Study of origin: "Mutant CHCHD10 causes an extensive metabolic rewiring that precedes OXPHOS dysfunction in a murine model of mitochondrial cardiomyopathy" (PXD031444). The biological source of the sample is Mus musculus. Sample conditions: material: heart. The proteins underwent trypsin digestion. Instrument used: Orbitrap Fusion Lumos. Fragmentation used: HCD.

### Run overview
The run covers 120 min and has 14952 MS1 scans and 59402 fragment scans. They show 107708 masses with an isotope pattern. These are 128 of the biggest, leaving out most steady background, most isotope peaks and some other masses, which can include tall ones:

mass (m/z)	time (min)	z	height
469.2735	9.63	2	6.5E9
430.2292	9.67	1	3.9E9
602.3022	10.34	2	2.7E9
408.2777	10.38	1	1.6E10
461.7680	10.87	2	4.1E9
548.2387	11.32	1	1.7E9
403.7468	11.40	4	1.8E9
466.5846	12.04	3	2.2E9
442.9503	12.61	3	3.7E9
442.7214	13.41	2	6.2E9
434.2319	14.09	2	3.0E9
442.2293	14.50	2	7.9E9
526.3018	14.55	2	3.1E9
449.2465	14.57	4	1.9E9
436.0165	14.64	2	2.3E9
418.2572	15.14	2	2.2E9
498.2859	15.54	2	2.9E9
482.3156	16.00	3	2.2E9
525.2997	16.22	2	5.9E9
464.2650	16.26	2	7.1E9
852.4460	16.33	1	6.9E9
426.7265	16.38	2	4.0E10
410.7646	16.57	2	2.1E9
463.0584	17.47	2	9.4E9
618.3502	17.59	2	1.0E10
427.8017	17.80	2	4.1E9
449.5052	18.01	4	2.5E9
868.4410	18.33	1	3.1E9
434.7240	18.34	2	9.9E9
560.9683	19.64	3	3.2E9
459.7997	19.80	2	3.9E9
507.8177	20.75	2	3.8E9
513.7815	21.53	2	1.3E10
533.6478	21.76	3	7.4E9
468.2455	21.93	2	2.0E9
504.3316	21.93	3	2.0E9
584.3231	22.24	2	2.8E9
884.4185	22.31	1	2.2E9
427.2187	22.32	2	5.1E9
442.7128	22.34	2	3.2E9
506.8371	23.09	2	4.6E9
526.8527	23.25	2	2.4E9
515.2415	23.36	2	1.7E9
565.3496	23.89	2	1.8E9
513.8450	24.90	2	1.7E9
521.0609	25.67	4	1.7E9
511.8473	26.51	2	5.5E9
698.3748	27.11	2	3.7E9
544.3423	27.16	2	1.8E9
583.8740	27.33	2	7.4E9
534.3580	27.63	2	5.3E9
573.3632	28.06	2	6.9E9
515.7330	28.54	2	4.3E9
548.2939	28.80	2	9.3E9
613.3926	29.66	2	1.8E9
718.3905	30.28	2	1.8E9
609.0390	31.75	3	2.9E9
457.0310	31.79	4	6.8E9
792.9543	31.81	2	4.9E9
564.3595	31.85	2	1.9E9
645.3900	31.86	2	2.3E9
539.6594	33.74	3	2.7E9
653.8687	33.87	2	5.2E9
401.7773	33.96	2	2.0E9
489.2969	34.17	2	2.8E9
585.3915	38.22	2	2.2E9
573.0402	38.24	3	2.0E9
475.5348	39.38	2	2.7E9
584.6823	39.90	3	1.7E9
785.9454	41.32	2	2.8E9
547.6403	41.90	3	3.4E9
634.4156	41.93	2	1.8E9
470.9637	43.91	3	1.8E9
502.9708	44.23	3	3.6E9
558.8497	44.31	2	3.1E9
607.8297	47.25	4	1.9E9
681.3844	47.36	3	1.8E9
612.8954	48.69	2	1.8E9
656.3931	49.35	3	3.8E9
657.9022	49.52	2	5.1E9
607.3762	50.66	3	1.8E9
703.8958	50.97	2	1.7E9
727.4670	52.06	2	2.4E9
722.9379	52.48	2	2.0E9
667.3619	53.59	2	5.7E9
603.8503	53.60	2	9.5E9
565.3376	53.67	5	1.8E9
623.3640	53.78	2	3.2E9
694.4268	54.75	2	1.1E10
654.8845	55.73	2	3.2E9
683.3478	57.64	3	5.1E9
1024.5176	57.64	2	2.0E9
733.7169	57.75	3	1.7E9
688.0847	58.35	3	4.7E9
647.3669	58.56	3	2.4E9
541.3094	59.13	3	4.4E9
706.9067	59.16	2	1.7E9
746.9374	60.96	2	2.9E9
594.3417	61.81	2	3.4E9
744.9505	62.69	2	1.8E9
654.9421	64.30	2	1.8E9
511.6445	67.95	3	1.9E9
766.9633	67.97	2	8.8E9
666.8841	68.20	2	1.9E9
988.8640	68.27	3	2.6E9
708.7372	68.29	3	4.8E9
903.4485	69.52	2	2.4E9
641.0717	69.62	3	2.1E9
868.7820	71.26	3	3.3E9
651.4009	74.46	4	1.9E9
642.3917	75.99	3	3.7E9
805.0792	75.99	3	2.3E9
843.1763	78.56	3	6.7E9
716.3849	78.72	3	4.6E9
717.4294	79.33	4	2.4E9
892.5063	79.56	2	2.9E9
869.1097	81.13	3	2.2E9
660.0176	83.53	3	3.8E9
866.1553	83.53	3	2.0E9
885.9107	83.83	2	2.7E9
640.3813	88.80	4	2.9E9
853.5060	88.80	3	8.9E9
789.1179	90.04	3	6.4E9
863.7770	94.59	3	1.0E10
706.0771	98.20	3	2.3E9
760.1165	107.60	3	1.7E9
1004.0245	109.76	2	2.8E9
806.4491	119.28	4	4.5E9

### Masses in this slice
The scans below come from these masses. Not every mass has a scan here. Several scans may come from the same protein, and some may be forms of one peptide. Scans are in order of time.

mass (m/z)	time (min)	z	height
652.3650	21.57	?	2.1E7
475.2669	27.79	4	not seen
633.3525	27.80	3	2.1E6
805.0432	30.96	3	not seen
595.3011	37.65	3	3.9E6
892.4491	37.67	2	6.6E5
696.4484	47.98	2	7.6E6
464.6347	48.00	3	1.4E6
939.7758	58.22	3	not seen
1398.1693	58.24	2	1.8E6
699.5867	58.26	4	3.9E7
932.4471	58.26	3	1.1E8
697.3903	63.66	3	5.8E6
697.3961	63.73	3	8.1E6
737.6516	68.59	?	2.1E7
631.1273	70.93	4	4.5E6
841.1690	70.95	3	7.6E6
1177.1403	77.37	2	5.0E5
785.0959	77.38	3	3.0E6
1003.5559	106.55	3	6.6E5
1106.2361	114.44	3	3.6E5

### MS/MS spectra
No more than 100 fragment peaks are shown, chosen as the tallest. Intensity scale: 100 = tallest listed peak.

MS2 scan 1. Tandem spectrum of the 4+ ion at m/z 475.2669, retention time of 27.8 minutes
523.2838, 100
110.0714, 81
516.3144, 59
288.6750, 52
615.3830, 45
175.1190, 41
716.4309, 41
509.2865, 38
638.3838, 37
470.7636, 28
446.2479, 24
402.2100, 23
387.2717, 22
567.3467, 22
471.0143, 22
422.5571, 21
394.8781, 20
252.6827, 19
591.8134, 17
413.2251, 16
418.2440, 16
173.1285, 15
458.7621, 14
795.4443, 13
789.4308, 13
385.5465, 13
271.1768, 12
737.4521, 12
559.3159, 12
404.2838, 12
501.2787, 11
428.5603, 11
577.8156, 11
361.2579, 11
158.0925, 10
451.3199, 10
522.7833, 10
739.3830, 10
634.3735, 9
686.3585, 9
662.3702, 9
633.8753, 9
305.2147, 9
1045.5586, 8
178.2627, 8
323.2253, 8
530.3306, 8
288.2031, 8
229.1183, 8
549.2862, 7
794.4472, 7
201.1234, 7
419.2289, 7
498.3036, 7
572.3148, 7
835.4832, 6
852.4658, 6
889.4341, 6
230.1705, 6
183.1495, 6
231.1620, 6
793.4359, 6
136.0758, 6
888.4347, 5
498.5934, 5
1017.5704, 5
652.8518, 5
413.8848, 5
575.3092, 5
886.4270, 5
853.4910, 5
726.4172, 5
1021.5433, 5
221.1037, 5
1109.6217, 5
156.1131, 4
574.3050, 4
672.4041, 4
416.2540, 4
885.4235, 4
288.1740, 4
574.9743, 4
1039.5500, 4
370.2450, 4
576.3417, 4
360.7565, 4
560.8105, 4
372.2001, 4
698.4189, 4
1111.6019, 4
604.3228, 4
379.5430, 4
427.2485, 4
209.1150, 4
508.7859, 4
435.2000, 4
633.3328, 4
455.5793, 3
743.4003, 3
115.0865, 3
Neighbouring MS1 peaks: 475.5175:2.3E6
Top hit: [+304.2071]-RDPSVGEHTVEVLR
Assignment confidence: almost certain, 99%
Lower-ranked matches: -
Fragment annotation:
110.0714 → immonium H
158.0925 → y1-NH3
173.1285 → internal TV-CO
175.1190 → y1
201.1234 → internal TV
229.1183 → internal VE
231.1620 → b1++
271.1768 → y2-NH3
288.2031 → y2
288.6750 → b2++
305.2147 → tag ion
370.2450 → y3-NH3
372.2001 → b4-NH3++
387.2717 → y3
394.8781 → b8+++
418.2440 → y7-H2O++
427.2485 → y7++
428.5603 → b9+++
458.7621 → b6++
470.7636 → precursor-H2O++++
471.0143 → precursor-NH3++++
498.3036 → y4-H2O
516.3144 → y4
523.2838 → b7++
559.3159 → b2-NH3
560.8105 → y10-H2O++
575.3092 → b13+++
576.3417 → b2
591.8134 → b8++
604.3228 → y11-H2O++
615.3830 → y5
633.3328 → b9-H2O++
652.8518 → y12-H2O++
698.4189 → y6-H2O
716.4309 → y6
743.4003 → b4-NH3
835.4832 → y7-H2O
853.4910 → y7
1017.5704 → a7
1021.5433 → y9-H2O
1039.5500 → y9
1045.5586 → b7

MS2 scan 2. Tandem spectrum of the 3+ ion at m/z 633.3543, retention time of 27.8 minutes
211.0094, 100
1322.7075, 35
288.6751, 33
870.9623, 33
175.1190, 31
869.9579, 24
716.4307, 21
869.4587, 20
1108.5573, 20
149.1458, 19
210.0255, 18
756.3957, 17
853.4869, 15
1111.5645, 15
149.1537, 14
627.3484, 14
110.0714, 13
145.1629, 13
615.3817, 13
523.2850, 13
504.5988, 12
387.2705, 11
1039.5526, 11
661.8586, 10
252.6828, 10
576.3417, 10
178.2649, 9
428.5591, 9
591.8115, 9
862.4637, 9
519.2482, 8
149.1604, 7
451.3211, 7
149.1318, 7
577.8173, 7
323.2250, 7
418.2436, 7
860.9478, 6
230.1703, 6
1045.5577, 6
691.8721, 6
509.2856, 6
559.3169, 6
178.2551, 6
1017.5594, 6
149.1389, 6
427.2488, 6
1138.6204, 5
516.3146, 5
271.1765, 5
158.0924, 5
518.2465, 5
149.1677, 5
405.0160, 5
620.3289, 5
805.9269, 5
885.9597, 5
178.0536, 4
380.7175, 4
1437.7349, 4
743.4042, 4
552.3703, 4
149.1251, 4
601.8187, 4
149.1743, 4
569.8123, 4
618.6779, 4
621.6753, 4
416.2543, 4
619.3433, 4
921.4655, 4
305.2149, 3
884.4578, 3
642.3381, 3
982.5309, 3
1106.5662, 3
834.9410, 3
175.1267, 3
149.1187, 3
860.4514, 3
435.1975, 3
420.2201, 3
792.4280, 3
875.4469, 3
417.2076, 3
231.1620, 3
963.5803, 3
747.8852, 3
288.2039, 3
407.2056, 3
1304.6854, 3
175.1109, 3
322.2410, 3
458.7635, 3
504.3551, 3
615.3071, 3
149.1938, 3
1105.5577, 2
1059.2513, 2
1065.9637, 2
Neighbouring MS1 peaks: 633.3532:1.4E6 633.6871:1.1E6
The same neutral mass as scan 1, in a different charge state and at about the same time. The peaks in common include scan 1's y2, y3, y4, y5, y6, y7, y7++ and y9.
Top hit: [+304.2071]-RDPSVGEHTVEVLR
Assignment confidence: almost certain, 99%
Lower-ranked matches: -
Fragment annotation:
110.0714 → immonium H
158.0924 → y1-NH3
175.1190 → y1
231.1620 → b1++
271.1765 → y2-NH3
288.2039 → y2
288.6751 → b2++
305.2149 → tag ion
380.7175 → b4++
387.2705 → y3
418.2436 → y7-H2O++
427.2488 → y7++
458.7635 → b6++
516.3146 → y4
523.2850 → b7++
559.3169 → b2-NH3
569.8123 → y10++
576.3417 → b2
591.8115 → b8++
615.3817 → y5
627.3484 → precursor-H2O+++
642.3381 → b9++
661.8586 → y12++
691.8721 → b10++
716.4307 → y6
743.4042 → b4-NH3
747.8852 → b11-NH3++
756.3957 → b11++
805.9269 → b12++
853.4869 → y7
862.4637 → b13++
982.5309 → y8
1017.5594 → a7
1039.5526 → y9
1045.5577 → b7
1138.6204 → y10
1304.6854 → y12-H2O
1322.7075 → y12
1437.7349 → y13

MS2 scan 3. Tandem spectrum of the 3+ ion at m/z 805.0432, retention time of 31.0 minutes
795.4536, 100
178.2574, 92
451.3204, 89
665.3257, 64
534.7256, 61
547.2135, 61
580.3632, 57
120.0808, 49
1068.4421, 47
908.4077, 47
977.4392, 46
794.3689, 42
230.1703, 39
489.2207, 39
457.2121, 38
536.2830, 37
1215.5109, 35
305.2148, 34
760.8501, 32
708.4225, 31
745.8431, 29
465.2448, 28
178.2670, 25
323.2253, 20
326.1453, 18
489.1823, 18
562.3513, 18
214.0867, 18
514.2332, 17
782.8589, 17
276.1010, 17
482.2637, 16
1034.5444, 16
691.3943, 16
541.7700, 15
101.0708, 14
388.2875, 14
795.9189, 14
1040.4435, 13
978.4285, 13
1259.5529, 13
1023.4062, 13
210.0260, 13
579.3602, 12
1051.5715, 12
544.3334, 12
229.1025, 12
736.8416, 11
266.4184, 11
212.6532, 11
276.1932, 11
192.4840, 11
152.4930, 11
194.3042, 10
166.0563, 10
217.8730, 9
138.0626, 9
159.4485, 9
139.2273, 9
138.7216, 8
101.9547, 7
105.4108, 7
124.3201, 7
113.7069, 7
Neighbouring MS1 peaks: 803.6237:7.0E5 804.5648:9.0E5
Top hit: [+304.2071]-C[+57.0215]AEENC[+57.0215]FM[+15.9949]QQSQEK[+304.2071]
Assignment confidence: almost certain, 99%
Lower-ranked matches: -
Fragment annotation:
101.0708 → immonium Q
120.0808 → immonium F
276.1010 → internal M[+15.9949]Q
305.2148 → tag ion
451.3204 → y1
465.2448 → b1
536.2830 → b2
562.3513 → y2-H2O
580.3632 → y2
665.3257 → b3
691.3943 → y3-NH3
708.4225 → y3
794.3689 → b4
795.4536 → y4
908.4077 → b5
1034.5444 → y6-NH3
1040.4435 → a6
1051.5715 → y6
1068.4421 → b6
1215.5109 → b7

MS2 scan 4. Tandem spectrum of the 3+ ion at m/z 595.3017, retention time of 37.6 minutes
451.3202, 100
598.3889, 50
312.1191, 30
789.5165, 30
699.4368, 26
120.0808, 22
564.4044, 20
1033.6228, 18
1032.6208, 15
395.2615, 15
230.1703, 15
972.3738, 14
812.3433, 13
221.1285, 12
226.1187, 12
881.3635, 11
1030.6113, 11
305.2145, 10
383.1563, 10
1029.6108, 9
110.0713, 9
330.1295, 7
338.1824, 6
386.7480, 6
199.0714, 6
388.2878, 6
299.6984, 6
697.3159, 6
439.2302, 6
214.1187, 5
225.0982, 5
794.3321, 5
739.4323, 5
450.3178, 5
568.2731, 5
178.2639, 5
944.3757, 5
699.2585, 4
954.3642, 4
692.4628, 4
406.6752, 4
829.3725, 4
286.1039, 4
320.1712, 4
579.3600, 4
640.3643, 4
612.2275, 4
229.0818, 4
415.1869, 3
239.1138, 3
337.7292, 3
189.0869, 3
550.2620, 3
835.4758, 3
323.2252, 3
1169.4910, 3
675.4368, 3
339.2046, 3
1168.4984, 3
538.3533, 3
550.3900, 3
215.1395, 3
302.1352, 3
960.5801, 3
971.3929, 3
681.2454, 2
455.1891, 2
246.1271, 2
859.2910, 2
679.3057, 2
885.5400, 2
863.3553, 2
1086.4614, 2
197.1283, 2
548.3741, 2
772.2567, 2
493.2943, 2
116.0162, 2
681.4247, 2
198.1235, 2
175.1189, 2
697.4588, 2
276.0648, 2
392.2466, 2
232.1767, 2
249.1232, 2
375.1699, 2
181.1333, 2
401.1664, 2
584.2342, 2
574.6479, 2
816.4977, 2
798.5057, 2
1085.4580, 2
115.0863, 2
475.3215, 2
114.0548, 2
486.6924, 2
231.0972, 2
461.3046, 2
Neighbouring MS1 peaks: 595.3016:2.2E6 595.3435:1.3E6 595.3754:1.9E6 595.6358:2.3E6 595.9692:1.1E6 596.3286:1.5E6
Top hit: ISHTEEDC[+57.0215]LTFK[+304.2071]
Assignment confidence: almost certain, 99%
Lower-ranked matches: -
Fragment annotation:
110.0713 → immonium H
120.0808 → immonium F
197.1283 → internal LT-H2O
215.1395 → internal LT
221.1285 → internal TF-CO
225.0982 → internal SH
231.0972 → internal TE
239.1138 → internal HT
249.1232 → internal TF
276.0648 → internal DC[+57.0215]
299.6984 → y2++
305.2145 → tag ion
320.1712 → b3-H2O
338.1824 → b3
375.1699 → internal C[+57.0215]LT
406.6752 → b7++
439.2302 → b4
451.3202 → y1
455.1891 → internal SHTE
486.6924 → b8++
550.2620 → b5-H2O
568.2731 → b5
598.3889 → y2
679.3057 → b6-H2O
681.4247 → y3-H2O
697.3159 → b6
699.4368 → y3
794.3321 → b7-H2O
812.3433 → b7
944.3757 → a8
954.3642 → b8-H2O
972.3738 → b8
1085.4580 → b9
1086.4614 → b9 isotope
1168.4984 → b10-H2O

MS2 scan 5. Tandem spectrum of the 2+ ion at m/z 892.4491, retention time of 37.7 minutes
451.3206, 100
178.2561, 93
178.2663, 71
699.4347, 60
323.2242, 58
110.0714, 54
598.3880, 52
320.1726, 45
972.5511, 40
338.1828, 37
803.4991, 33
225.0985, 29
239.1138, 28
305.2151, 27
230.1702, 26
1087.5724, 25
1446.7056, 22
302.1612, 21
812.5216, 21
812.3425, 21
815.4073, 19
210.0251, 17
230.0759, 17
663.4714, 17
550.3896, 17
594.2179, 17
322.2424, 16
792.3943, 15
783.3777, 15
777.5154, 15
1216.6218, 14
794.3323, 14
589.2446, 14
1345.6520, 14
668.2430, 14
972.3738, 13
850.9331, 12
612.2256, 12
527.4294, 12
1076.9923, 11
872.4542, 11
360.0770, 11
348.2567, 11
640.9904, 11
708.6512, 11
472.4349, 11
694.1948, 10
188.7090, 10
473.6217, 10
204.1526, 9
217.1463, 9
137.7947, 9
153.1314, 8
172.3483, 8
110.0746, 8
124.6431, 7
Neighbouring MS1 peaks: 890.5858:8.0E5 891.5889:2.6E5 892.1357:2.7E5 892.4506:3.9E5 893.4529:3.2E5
The same neutral mass as scan 4, in a different charge state and at about the same time. Recurring here: that scan's b3, b7, b8, y1, y2 and y3.
Top hit: ISHTEEDC[+57.0215]LTFK[+304.2071]
Assignment confidence: almost certain, 99%
Lower-ranked matches: -
Fragment annotation:
110.0714 → immonium H
225.0985 → internal SH
239.1138 → internal HT
305.2151 → tag ion
320.1726 → b3-H2O
338.1828 → b3
451.3206 → y1
598.3880 → y2
699.4347 → y3
783.3777 → y10-H2O++
792.3943 → y10++
794.3323 → b7-H2O
812.3425 → b7
812.5216 → y4
972.3738 → b8
972.5511 → y5
1087.5724 → y6
1216.6218 → y7
1345.6520 → y8
1446.7056 → y9

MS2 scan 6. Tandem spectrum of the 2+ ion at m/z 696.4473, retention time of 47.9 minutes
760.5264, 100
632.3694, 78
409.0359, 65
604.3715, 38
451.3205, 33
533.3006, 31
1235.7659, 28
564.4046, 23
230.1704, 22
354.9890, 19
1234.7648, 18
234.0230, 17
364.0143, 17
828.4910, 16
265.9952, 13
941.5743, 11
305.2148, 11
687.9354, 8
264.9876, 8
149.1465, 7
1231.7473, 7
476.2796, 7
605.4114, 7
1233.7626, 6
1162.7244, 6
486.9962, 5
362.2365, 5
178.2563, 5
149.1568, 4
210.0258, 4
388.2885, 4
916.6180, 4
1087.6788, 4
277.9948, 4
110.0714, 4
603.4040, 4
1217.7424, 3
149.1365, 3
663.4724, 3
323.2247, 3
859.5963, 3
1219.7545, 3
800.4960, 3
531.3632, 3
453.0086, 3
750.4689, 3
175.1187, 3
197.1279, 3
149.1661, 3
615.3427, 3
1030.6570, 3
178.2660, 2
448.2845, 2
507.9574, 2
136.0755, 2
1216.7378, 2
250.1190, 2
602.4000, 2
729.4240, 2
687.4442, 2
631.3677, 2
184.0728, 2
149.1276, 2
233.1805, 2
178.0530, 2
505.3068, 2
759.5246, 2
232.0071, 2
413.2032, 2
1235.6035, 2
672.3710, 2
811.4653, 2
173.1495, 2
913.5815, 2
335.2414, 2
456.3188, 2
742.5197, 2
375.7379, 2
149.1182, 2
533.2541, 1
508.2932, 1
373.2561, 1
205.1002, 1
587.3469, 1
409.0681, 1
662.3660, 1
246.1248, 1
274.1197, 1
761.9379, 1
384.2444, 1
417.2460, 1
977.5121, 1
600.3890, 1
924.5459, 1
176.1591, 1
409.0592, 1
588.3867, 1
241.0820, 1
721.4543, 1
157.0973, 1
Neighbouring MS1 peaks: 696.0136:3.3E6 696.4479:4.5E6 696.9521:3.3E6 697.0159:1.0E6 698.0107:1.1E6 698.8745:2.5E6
Top hit: [+304.2071]-GNGVPVLK[+304.2071]
Assignment confidence: almost certain, 99%
Lower-ranked matches: -
Fragment annotation:
157.0973 → internal GV
197.1279 → internal VP
305.2148 → tag ion
362.2365 → b1
448.2845 → a2
451.3205 → y1
476.2796 → b2
505.3068 → a3
533.3006 → b3
564.4046 → y2
604.3715 → a4
615.3427 → b4-NH3
632.3694 → b4
663.4724 → y3
687.4442 → precursor-H2O++
687.9354 → precursor-NH3++
729.4240 → b5
742.5197 → y4-H2O
760.5264 → y4
800.4960 → a6
811.4653 → b6-NH3
828.4910 → b6
859.5963 → y5
913.5815 → a7
916.6180 → y6
924.5459 → b7-NH3
941.5743 → b7
1030.6570 → y7

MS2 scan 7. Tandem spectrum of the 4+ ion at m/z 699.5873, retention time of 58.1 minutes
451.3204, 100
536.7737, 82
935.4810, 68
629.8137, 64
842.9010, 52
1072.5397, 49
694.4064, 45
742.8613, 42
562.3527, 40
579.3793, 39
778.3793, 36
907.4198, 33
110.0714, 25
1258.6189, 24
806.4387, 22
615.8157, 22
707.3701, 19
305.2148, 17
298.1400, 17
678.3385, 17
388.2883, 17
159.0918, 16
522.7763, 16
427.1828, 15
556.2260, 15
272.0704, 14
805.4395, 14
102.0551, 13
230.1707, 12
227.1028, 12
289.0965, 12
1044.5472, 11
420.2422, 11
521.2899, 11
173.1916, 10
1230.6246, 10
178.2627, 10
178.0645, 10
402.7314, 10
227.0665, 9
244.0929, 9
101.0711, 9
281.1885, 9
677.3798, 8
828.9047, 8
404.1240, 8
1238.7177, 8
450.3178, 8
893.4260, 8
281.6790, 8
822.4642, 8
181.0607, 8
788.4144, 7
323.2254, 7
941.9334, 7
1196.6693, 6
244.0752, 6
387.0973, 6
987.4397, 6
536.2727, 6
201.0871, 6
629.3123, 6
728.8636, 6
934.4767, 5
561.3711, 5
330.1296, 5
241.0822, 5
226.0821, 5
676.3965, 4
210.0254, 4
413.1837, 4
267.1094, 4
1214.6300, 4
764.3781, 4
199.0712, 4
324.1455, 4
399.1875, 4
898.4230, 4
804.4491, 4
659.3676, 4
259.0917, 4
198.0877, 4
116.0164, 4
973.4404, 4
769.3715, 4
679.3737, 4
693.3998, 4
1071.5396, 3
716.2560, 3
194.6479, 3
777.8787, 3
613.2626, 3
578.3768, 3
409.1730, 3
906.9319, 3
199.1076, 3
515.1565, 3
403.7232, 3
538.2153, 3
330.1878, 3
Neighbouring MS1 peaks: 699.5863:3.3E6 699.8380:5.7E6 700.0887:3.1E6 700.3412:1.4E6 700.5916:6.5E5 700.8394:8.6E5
Top hit: [+304.2071]-DTWVEHWPEAEEC[+57.0215]QDQK[+304.2071]
Assignment confidence: almost certain, 99%
Lower-ranked matches: -
Fragment annotation:
101.0711 → immonium Q
102.0551 → immonium E
110.0714 → immonium H
159.0918 → immonium W
199.1076 → internal PE-CO
201.0871 → internal EA
227.1028 → internal PE
241.0822 → internal EE-H2O
244.0929 → internal QD
259.0917 → internal EE
267.1094 → internal EH
281.6790 → y2-NH3++
289.0965 → internal C[+57.0215]Q
298.1400 → internal PEA
305.2148 → tag ion
324.1455 → internal HW
330.1296 → internal EAE
402.7314 → y4-H2O++
404.1240 → internal C[+57.0215]QD
413.1837 → internal WPE
420.2422 → b1
427.1828 → internal PEAE
451.3204 → y1
521.2899 → b2
536.7737 → b6++
556.2260 → internal PEAEE
561.3711 → y2-H2O
562.3527 → y2-NH3
579.3793 → y2
629.8137 → b7++
676.3965 → y3-H2O
677.3798 → y3-NH3
678.3385 → b8++
679.3737 → a3
694.4064 → y3
707.3701 → b3
716.2560 → internal PEAEEC[+57.0215]
742.8613 → b9++
778.3793 → b10++
804.4491 → y4-H2O
805.4395 → y4-NH3
806.4387 → b4
822.4642 → y4
842.9010 → b11++
898.4230 → b12-H2O++
907.4198 → b12++
935.4810 → b5
987.4397 → b13++
1044.5472 → a6
1072.5397 → b6
1230.6246 → a7
1258.6189 → b7

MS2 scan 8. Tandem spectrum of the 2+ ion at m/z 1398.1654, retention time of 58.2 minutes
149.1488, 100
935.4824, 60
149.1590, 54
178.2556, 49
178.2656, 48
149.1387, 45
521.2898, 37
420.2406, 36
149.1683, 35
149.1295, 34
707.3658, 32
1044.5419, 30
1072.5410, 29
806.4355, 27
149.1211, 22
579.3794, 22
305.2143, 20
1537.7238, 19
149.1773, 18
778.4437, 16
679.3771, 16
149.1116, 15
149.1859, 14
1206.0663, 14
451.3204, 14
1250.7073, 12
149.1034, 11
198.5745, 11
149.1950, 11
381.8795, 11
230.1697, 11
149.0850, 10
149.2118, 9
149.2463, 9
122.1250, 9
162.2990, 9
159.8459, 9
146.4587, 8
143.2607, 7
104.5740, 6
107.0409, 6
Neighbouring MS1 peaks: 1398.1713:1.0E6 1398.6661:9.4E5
The same neutral mass as scan 7, at another charge and at about the same time. Recurring here: scan 7's b1, b2, b3, b4, b5, b6, y1 and y2.
Top hit: [+304.2071]-DTWVEHWPEAEEC[+57.0215]QDQK[+304.2071]
Assignment confidence: almost certain, 99%
Lower-ranked matches: -
Fragment annotation:
305.2143 → tag ion
420.2406 → b1
451.3204 → y1
521.2898 → b2
579.3794 → y2
679.3771 → a3
707.3658 → b3
778.4437 → a4
806.4355 → b4
935.4824 → b5
1044.5419 → a6
1072.5410 → b6
1537.7238 → y10

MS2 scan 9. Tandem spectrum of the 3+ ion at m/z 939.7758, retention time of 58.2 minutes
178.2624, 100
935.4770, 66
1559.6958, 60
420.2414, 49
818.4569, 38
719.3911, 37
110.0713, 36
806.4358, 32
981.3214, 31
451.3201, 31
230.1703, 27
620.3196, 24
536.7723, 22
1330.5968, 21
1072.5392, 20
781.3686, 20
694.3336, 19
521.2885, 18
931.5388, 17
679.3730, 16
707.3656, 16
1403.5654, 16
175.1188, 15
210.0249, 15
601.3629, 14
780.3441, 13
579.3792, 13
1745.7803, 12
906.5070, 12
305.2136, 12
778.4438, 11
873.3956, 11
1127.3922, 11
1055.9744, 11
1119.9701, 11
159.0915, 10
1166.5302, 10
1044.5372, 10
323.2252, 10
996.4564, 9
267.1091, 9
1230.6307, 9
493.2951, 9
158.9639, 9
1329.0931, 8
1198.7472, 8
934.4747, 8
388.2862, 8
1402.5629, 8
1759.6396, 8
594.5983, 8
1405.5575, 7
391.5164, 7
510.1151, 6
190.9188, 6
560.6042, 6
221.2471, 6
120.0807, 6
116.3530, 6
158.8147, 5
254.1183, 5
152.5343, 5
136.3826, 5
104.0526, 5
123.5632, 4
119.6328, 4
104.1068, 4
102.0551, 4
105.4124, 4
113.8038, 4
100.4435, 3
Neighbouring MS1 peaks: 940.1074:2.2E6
Compared with scan 7, the neutral mass is about 21.99 Da heavier. Recurring here: that scan's b2, b3, b4, b5, b6, b6++, y1 and y2.
Top hit: [+304.2071]-DTWVEHWPEAEEC[+57.0215]QDQK[+304.2071], carrying a sodium ion in place of a proton (+21.982 Da) at an undetermined site
Assignment confidence: highly likely, 90%
Lower-ranked matches: -
Fragment annotation:
102.0551 → immonium E
110.0713 → immonium H
159.0915 → immonium W
267.1091 → internal EH
305.2136 → tag ion
420.2414 → b1
451.3201 → y1
493.2951 → a2
521.2885 → b2
536.7723 → b6++
579.3792 → y2
679.3730 → a3
707.3656 → b3
778.4438 → a4
780.3441 → y10++
806.4358 → b4
873.3956 → y11++
935.4770 → b5
1044.5372 → a6
1055.9744 → y14++
1072.5392 → b6
1119.9701 → b15++
1559.6958 → y10
1745.7803 → y11

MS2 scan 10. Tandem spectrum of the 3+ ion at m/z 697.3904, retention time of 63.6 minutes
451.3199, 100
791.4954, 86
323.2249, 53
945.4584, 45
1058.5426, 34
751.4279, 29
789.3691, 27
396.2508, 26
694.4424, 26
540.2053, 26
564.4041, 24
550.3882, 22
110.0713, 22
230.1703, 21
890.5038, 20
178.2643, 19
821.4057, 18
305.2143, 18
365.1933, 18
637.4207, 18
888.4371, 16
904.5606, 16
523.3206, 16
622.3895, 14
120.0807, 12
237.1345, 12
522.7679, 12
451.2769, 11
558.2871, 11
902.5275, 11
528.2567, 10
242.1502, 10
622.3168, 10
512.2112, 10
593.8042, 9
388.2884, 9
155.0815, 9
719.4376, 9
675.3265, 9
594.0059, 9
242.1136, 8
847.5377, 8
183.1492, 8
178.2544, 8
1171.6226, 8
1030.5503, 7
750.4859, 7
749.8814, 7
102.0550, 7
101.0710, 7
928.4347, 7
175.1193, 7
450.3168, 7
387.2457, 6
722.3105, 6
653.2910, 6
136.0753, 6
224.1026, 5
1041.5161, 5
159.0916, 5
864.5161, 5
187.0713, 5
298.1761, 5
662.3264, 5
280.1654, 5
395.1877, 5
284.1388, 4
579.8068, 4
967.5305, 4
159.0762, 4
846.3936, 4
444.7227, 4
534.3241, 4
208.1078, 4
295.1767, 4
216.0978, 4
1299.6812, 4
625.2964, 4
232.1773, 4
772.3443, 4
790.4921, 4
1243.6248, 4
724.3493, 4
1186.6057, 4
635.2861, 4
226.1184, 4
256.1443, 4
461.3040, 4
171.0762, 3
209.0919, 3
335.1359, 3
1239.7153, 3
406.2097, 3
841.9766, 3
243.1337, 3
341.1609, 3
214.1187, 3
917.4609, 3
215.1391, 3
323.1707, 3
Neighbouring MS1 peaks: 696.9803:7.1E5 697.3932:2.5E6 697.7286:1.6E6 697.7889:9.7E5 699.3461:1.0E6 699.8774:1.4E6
Top hit: VHQYFNVGLIQPGSVK[+304.2071]
Assignment confidence: highly likely, 90%
Lower-ranked matches: -
Fragment annotation:
101.0710 → immonium Q
110.0713 → immonium H
120.0807 → immonium F
136.0753 → immonium Y
155.0815 → internal PG
214.1187 → internal NV
224.1026 → internal PGS-H2O
226.1184 → internal QP
237.1345 → b2
242.1136 → internal PGS
242.1502 → internal IQ
305.2143 → tag ion
365.1933 → b3
387.2457 → y5-H2O++
395.1877 → b6++
396.2508 → y5++
444.7227 → b7++
451.2769 → y6-H2O++
451.3199 → y1
528.2567 → b4
550.3882 → y2
637.4207 → y3
675.3265 → b5
694.4424 → y4
772.3443 → b6-NH3
789.3691 → b6
791.4954 → y5
888.4371 → b7
902.5275 → y6-NH3
917.4609 → a8
928.4347 → b8-NH3
945.4584 → b8
1030.5503 → a9
1041.5161 → b9-NH3
1058.5426 → b9
1171.6226 → b10
1299.6812 → b11

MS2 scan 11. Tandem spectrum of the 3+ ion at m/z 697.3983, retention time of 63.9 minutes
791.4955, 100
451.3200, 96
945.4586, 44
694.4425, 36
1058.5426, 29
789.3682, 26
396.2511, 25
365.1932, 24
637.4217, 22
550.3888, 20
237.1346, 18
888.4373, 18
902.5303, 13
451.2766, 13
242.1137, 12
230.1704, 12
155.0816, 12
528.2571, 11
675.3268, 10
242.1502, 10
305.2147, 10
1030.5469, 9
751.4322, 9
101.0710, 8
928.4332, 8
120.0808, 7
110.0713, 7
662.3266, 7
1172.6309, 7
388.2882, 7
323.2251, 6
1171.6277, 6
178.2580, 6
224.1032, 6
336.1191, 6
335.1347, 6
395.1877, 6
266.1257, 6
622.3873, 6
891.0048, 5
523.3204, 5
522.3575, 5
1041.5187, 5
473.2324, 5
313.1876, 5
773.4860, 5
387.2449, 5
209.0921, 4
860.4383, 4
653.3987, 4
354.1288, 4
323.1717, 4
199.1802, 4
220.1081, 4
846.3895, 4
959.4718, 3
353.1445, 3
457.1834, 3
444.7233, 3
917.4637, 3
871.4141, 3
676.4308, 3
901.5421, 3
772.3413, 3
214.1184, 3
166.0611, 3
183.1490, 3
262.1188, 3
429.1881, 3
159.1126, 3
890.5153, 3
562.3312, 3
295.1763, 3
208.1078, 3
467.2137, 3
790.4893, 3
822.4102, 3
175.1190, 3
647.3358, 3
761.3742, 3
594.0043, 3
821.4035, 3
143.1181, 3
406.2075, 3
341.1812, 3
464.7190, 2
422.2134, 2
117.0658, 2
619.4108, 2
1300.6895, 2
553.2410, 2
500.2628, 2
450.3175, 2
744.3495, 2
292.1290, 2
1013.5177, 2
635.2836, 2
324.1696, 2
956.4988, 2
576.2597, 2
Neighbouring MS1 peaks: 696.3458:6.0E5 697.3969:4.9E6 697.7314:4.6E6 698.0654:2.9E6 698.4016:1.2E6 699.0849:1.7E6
Same precursor as scan 10 and at about the same time. The peaks in common include scan 10's b9, b10, y1, y2, y3, y4, y5 and y5++.
Top hit: VHQYFNVGLIQPGSVK[+304.2071]
Assignment confidence: almost certain, 99%
Lower-ranked matches: -
Fragment annotation:
101.0710 → immonium Q
110.0713 → immonium H
120.0808 → immonium F
155.0816 → internal PG
214.1184 → internal NV
224.1032 → internal PGS-H2O
237.1346 → b2
242.1137 → internal PGS
242.1502 → internal IQ
262.1188 → internal FN
266.1257 → internal HQ
292.1290 → internal QY
305.2147 → tag ion
341.1812 → internal PGSV
365.1932 → b3
387.2449 → y5-H2O++
395.1877 → b6++
396.2511 → y5++
429.1881 → internal HQY
444.7233 → b7++
451.2766 → y6-H2O++
451.3200 → y1
464.7190 → b8-NH3++
473.2324 → b8++
500.2628 → a4
528.2571 → b4
550.3888 → y2
553.2410 → internal QYFN
576.2597 → internal HQYF
619.4108 → y3-H2O
637.4217 → y3
675.3268 → b5
676.4308 → y4-H2O
694.4425 → y4
761.3742 → a6
772.3413 → b6-NH3
773.4860 → y5-H2O
789.3682 → b6
791.4955 → y5
860.4383 → a7
871.4141 → b7-NH3
888.4373 → b7
901.5421 → y6-H2O
902.5303 → y6-NH3
917.4637 → a8
928.4332 → b8-NH3
945.4586 → b8
1030.5469 → a9
1041.5187 → b9-NH3
1058.5426 → b9
1171.6277 → b10
1172.6309 → b10 isotope

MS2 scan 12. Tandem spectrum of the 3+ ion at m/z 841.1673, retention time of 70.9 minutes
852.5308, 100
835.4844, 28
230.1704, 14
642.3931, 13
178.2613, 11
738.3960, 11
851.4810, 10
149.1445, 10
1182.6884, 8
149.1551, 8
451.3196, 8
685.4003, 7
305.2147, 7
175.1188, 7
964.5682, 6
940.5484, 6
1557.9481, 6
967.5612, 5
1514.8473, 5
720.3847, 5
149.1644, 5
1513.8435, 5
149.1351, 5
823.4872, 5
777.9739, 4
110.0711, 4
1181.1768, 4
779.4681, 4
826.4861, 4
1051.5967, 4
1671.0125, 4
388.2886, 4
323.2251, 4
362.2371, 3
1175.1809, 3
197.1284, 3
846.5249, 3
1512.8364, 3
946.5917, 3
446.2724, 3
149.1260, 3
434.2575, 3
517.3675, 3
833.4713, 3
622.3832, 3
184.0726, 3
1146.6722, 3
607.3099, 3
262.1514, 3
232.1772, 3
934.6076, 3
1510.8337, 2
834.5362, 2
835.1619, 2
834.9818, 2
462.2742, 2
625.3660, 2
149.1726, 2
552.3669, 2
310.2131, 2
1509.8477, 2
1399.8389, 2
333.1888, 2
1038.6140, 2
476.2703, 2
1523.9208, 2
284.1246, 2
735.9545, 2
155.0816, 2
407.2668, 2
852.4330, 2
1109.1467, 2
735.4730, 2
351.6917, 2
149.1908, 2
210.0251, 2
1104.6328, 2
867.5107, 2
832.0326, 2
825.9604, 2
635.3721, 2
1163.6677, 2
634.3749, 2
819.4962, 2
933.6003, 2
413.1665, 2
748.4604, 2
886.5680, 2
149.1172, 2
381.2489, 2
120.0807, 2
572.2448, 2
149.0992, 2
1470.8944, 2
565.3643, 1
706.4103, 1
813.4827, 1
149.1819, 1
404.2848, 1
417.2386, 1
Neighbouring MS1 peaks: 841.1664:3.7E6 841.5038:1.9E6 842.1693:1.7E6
Top hit: [+304.2071]-GTSSTILSAK[+304.2071]DPLPVIASR
Assignment confidence: almost certain, 99%
Lower-ranked matches: -
Fragment annotation:
175.1188 → y1
197.1284 → internal PV
262.1514 → y2
305.2147 → tag ion
310.2131 → internal LPV
333.1888 → y3
362.2371 → b1
381.2489 → internal PVIA
407.2668 → internal PLPV
446.2724 → y4
625.3660 → y6-NH3
642.3931 → y6
706.4103 → internal SAK[+304.2071]D
720.3847 → b5-H2O
735.9545 → y11++
738.3960 → b5
777.9739 → b10++
779.4681 → y12++
823.4872 → a6
826.4861 → b11-H2O++
833.4713 → b6-H2O
835.1619 → precursor-H2O+++
835.4844 → b11++
851.4810 → b6
852.5308 → y8
940.5484 → b13++
964.5682 → b7
967.5612 → y9
1038.6140 → b15++
1051.5967 → b8
1104.6328 → b9-H2O
1470.8944 → y11
1671.0125 → y13

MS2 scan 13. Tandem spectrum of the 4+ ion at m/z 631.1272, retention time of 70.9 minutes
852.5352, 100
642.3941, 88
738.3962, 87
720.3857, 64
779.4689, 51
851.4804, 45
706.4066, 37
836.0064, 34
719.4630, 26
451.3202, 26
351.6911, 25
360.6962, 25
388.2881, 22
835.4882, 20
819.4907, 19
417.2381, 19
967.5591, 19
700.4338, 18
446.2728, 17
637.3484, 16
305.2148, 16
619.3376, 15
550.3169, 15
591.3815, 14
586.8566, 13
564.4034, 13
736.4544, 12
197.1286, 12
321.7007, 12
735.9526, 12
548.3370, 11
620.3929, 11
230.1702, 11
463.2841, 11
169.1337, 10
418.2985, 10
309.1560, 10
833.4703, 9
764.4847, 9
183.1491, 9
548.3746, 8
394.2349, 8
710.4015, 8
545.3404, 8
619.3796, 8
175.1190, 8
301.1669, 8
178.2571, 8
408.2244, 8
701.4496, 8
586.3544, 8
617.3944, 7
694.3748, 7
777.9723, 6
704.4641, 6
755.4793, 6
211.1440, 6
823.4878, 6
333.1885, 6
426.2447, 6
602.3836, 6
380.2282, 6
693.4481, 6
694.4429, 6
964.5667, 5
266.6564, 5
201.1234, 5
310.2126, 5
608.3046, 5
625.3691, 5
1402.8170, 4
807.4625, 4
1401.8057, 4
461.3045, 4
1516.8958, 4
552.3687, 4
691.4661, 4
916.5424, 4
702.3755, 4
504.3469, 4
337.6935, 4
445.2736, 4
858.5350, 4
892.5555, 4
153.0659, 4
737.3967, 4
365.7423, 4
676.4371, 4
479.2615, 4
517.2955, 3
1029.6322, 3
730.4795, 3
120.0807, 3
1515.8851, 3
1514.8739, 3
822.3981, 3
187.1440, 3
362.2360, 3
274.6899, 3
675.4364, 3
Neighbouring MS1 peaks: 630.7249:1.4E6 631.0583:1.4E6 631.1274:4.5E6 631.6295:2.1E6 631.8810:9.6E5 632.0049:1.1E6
Same neutral mass as scan 12, at another charge and at about the same time. Shared peaks include scan 12's y1, y3, y4, y6, y8, y9, y11++ and y12++.
Top hit: [+304.2071]-GTSSTILSAK[+304.2071]DPLPVIASR
Assignment confidence: almost certain, 99%
Lower-ranked matches: -
Fragment annotation:
169.1337 → internal PV-CO
175.1190 → y1
183.1491 → internal PL-CO
197.1286 → internal PV
201.1234 → internal LS
211.1440 → internal PL
305.2148 → tag ion
310.2126 → internal LPV
321.7007 → y6++
333.1885 → y3
362.2360 → b1
445.2736 → b2-H2O
446.2728 → y4
463.2841 → b2
504.3469 → internal AK[+304.2071]
545.3404 → y5
548.3370 → internal K[+304.2071]D
550.3169 → b3
591.3815 → internal SAK[+304.2071]
619.3376 → b4-H2O
625.3691 → y6-NH3
637.3484 → b4
642.3941 → y6
700.4338 → y10++
704.4641 → internal LSAK[+304.2071]
706.4066 → internal SAK[+304.2071]D
710.4015 → a5
720.3857 → b5-H2O
735.9526 → y11++
736.4544 → y11++ isotope
738.3962 → b5
755.4793 → y7
777.9723 → b10++
779.4689 → y12++
823.4878 → a6
833.4703 → b6-H2O
835.4882 → b11++
836.0064 → y13++
851.4804 → b6
852.5352 → y8
892.5555 → y14++
964.5667 → b7
967.5591 → y9

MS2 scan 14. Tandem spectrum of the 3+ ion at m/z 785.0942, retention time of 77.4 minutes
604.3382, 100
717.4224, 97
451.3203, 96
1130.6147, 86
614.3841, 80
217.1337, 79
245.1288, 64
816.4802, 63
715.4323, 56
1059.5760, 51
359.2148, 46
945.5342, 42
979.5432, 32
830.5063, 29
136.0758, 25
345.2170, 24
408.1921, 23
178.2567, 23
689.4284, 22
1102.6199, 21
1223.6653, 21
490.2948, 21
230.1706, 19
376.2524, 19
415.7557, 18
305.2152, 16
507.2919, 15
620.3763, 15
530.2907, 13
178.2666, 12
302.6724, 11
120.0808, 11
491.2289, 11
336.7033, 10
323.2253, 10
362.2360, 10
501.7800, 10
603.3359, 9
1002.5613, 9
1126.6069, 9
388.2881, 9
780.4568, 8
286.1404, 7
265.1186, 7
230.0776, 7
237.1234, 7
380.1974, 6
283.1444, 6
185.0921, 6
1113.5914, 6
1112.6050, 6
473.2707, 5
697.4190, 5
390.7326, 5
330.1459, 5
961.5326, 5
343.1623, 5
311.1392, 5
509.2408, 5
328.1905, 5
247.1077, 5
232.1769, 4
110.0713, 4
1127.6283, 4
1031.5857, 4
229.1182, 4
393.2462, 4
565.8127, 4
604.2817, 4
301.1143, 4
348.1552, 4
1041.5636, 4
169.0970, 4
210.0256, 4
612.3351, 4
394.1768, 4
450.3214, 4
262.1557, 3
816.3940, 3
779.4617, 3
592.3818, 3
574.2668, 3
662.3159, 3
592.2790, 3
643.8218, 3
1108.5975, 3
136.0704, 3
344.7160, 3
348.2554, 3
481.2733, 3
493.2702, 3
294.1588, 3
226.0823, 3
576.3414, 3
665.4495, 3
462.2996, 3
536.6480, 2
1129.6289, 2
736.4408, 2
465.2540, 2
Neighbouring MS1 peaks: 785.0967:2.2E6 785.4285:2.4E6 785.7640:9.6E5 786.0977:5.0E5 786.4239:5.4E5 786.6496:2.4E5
Top hit: [+304.2071]-GQNILDGGAPFYTTYK[+304.2071]
Assignment confidence: almost certain, 99%
Lower-ranked matches: -
Fragment annotation:
120.0808 → immonium F
136.0758 → immonium Y
169.0970 → internal AP
217.1337 → internal PF-CO
229.1182 → internal LD
230.0776 → internal DGG
237.1234 → internal YT-CO
245.1288 → internal PF
247.1077 → internal YT-H2O
265.1186 → internal YT
283.1444 → internal FY-CO
286.1404 → internal LDG
301.1143 → internal DGGA
305.2152 → tag ion
311.1392 → internal FY
343.1623 → internal LDGG
362.2360 → b1
408.1921 → internal PFY
451.3203 → y1
462.2996 → a2
473.2707 → b2-NH3
481.2733 → y5-H2O++
490.2948 → b2
509.2408 → internal PFYT
576.3414 → a3
603.3359 → y7-H2O++
604.3382 → b3
612.3351 → y7++
614.3841 → y2
689.4284 → a4
697.4190 → y3-H2O
715.4323 → y3
717.4224 → b4
816.4802 → y4
830.5063 → b5
945.5342 → b6
961.5326 → y5-H2O
979.5432 → y5
1002.5613 → b7
1031.5857 → a8
1041.5636 → b8-H2O
1059.5760 → b8
1102.6199 → a9
1108.5975 → y6-H2O
1112.6050 → b9-H2O
1113.5914 → b9-NH3
1126.6069 → y6
1130.6147 → b9
1223.6653 → y7

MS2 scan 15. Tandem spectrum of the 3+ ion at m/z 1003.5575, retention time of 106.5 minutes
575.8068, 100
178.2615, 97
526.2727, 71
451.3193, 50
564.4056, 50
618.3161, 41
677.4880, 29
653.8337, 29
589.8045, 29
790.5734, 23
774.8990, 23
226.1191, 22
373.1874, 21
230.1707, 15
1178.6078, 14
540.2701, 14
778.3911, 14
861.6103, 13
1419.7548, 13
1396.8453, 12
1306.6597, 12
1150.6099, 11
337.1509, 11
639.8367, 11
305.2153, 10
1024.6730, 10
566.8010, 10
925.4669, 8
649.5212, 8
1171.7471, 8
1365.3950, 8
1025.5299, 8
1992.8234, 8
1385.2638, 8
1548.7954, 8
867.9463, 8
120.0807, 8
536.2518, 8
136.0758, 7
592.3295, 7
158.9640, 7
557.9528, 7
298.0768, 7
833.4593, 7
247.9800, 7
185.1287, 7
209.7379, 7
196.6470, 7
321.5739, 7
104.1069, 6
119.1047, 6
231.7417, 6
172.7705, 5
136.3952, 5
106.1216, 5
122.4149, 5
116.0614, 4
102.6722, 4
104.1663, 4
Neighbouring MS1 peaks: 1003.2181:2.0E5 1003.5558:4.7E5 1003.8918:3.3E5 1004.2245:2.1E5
Top hit: [+304.2071]-TADGEFM[+15.9949]AVGAIEPQFYALLLK[+304.2071]
Assignment confidence: highly likely, 90%
Lower-ranked matches: -
Fragment annotation:
120.0807 → immonium F
136.0758 → immonium Y
305.2153 → tag ion
373.1874 → internal PQF
451.3193 → y1
536.2518 → internal PQFY
564.4056 → y2
592.3295 → b3
677.4880 → y3
778.3911 → b5
790.5734 → y4
861.6103 → y5
925.4669 → b6
1024.6730 → y6
1171.7471 → y7
1178.6078 → b9-CH4SO
1306.6597 → b11-CH4SO
1396.8453 → y9
1419.7548 → b12-CH4SO
1548.7954 → b13-CH4SO

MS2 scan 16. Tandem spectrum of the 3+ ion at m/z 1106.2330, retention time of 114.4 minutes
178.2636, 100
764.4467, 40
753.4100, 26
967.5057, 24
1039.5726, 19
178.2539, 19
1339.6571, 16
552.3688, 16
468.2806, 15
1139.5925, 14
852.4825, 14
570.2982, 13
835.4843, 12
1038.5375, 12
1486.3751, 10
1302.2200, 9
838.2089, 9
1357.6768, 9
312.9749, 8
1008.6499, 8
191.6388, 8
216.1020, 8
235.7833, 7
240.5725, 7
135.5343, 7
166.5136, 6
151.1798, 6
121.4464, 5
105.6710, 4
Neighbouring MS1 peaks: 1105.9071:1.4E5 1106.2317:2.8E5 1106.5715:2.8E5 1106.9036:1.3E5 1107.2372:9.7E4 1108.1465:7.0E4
Top hit: [+304.2071]-YLGDVDATMSILDISM[+15.9949]MTGFAPDTK[+304.2071]
Assignment confidence: about even, 50%
Lower-ranked matches: [+304.2071]-YLGDVDATMSILDISMM[+15.9949]TGFAPDTK[+304.2071] (about even, 40%)
Fragment annotation for the leading candidate:
468.2806 → b1
552.3688 → y2
753.4100 → b4
764.4467 → y4
835.4843 → y5
852.4825 → b5
967.5057 → b6
1038.5375 → b7
1039.5726 → y7
1139.5925 → b8
1339.6571 → b10-H2O
1357.6768 → b10

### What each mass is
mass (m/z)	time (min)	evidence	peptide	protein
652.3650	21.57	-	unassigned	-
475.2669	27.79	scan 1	[+304.2071]-RDPSVGEHTVEVLR	Amacr
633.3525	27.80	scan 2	[+304.2071]-RDPSVGEHTVEVLR	Amacr
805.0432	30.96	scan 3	[+304.2071]-C[+57.0215]AEENC[+57.0215]FM[+15.9949]QQSQEK[+304.2071]	C3
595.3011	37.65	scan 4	ISHTEEDC[+57.0215]LTFK[+304.2071]	C3
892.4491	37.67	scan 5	ISHTEEDC[+57.0215]LTFK[+304.2071]	C3
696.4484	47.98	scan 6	[+304.2071]-GNGVPVLK[+304.2071]	C8b
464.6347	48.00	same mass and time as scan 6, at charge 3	[+304.2071]-GNGVPVLK[+304.2071]	C8b
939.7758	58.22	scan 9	[+304.2071]-DTWVEHWPEAEEC[+57.0215]QDQK[+304.2071] with a sodium ion in place of a proton (+21.982 Da) (unlocalised)	C3
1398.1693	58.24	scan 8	[+304.2071]-DTWVEHWPEAEEC[+57.0215]QDQK[+304.2071]	C3
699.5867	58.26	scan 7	[+304.2071]-DTWVEHWPEAEEC[+57.0215]QDQK[+304.2071]	C3
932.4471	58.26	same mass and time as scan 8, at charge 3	[+304.2071]-DTWVEHWPEAEEC[+57.0215]QDQK[+304.2071]	C3
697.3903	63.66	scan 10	VHQYFNVGLIQPGSVK[+304.2071]	C3
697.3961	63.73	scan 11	VHQYFNVGLIQPGSVK[+304.2071]	C3
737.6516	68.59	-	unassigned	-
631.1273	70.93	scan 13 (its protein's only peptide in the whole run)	[+304.2071]-GTSSTILSAK[+304.2071]DPLPVIASR	Mrpl37 (rests on one peptide)
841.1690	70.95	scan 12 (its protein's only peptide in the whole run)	[+304.2071]-GTSSTILSAK[+304.2071]DPLPVIASR	Mrpl37 (rests on one peptide)
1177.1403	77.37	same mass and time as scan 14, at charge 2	[+304.2071]-GQNILDGGAPFYTTYK[+304.2071]	Amacr
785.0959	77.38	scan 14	[+304.2071]-GQNILDGGAPFYTTYK[+304.2071]	Amacr
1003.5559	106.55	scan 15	[+304.2071]-TADGEFM[+15.9949]AVGAIEPQFYALLLK[+304.2071]	Amacr
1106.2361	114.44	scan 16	[+304.2071]-YLGDVDATMSILDISM[+15.9949]MTGFAPDTK[+304.2071] (site uncertain)	C3

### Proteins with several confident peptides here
- Scans 1, 2, 14 and 15: 3 peptides of Alpha-methylacyl-CoA racemase (Amacr, O09174). These scans cover residues 208-245 and 341-354 of its 381 residues.
- Scans 3, 4, 5, 7, 8, 9, 10, 11 and 16: 5 peptides of Complement C3 (C3, P01027). These scans cover residues 1392-1416, 1451-1478, 1513-1526 and 1625-1641 of its 1663 residues.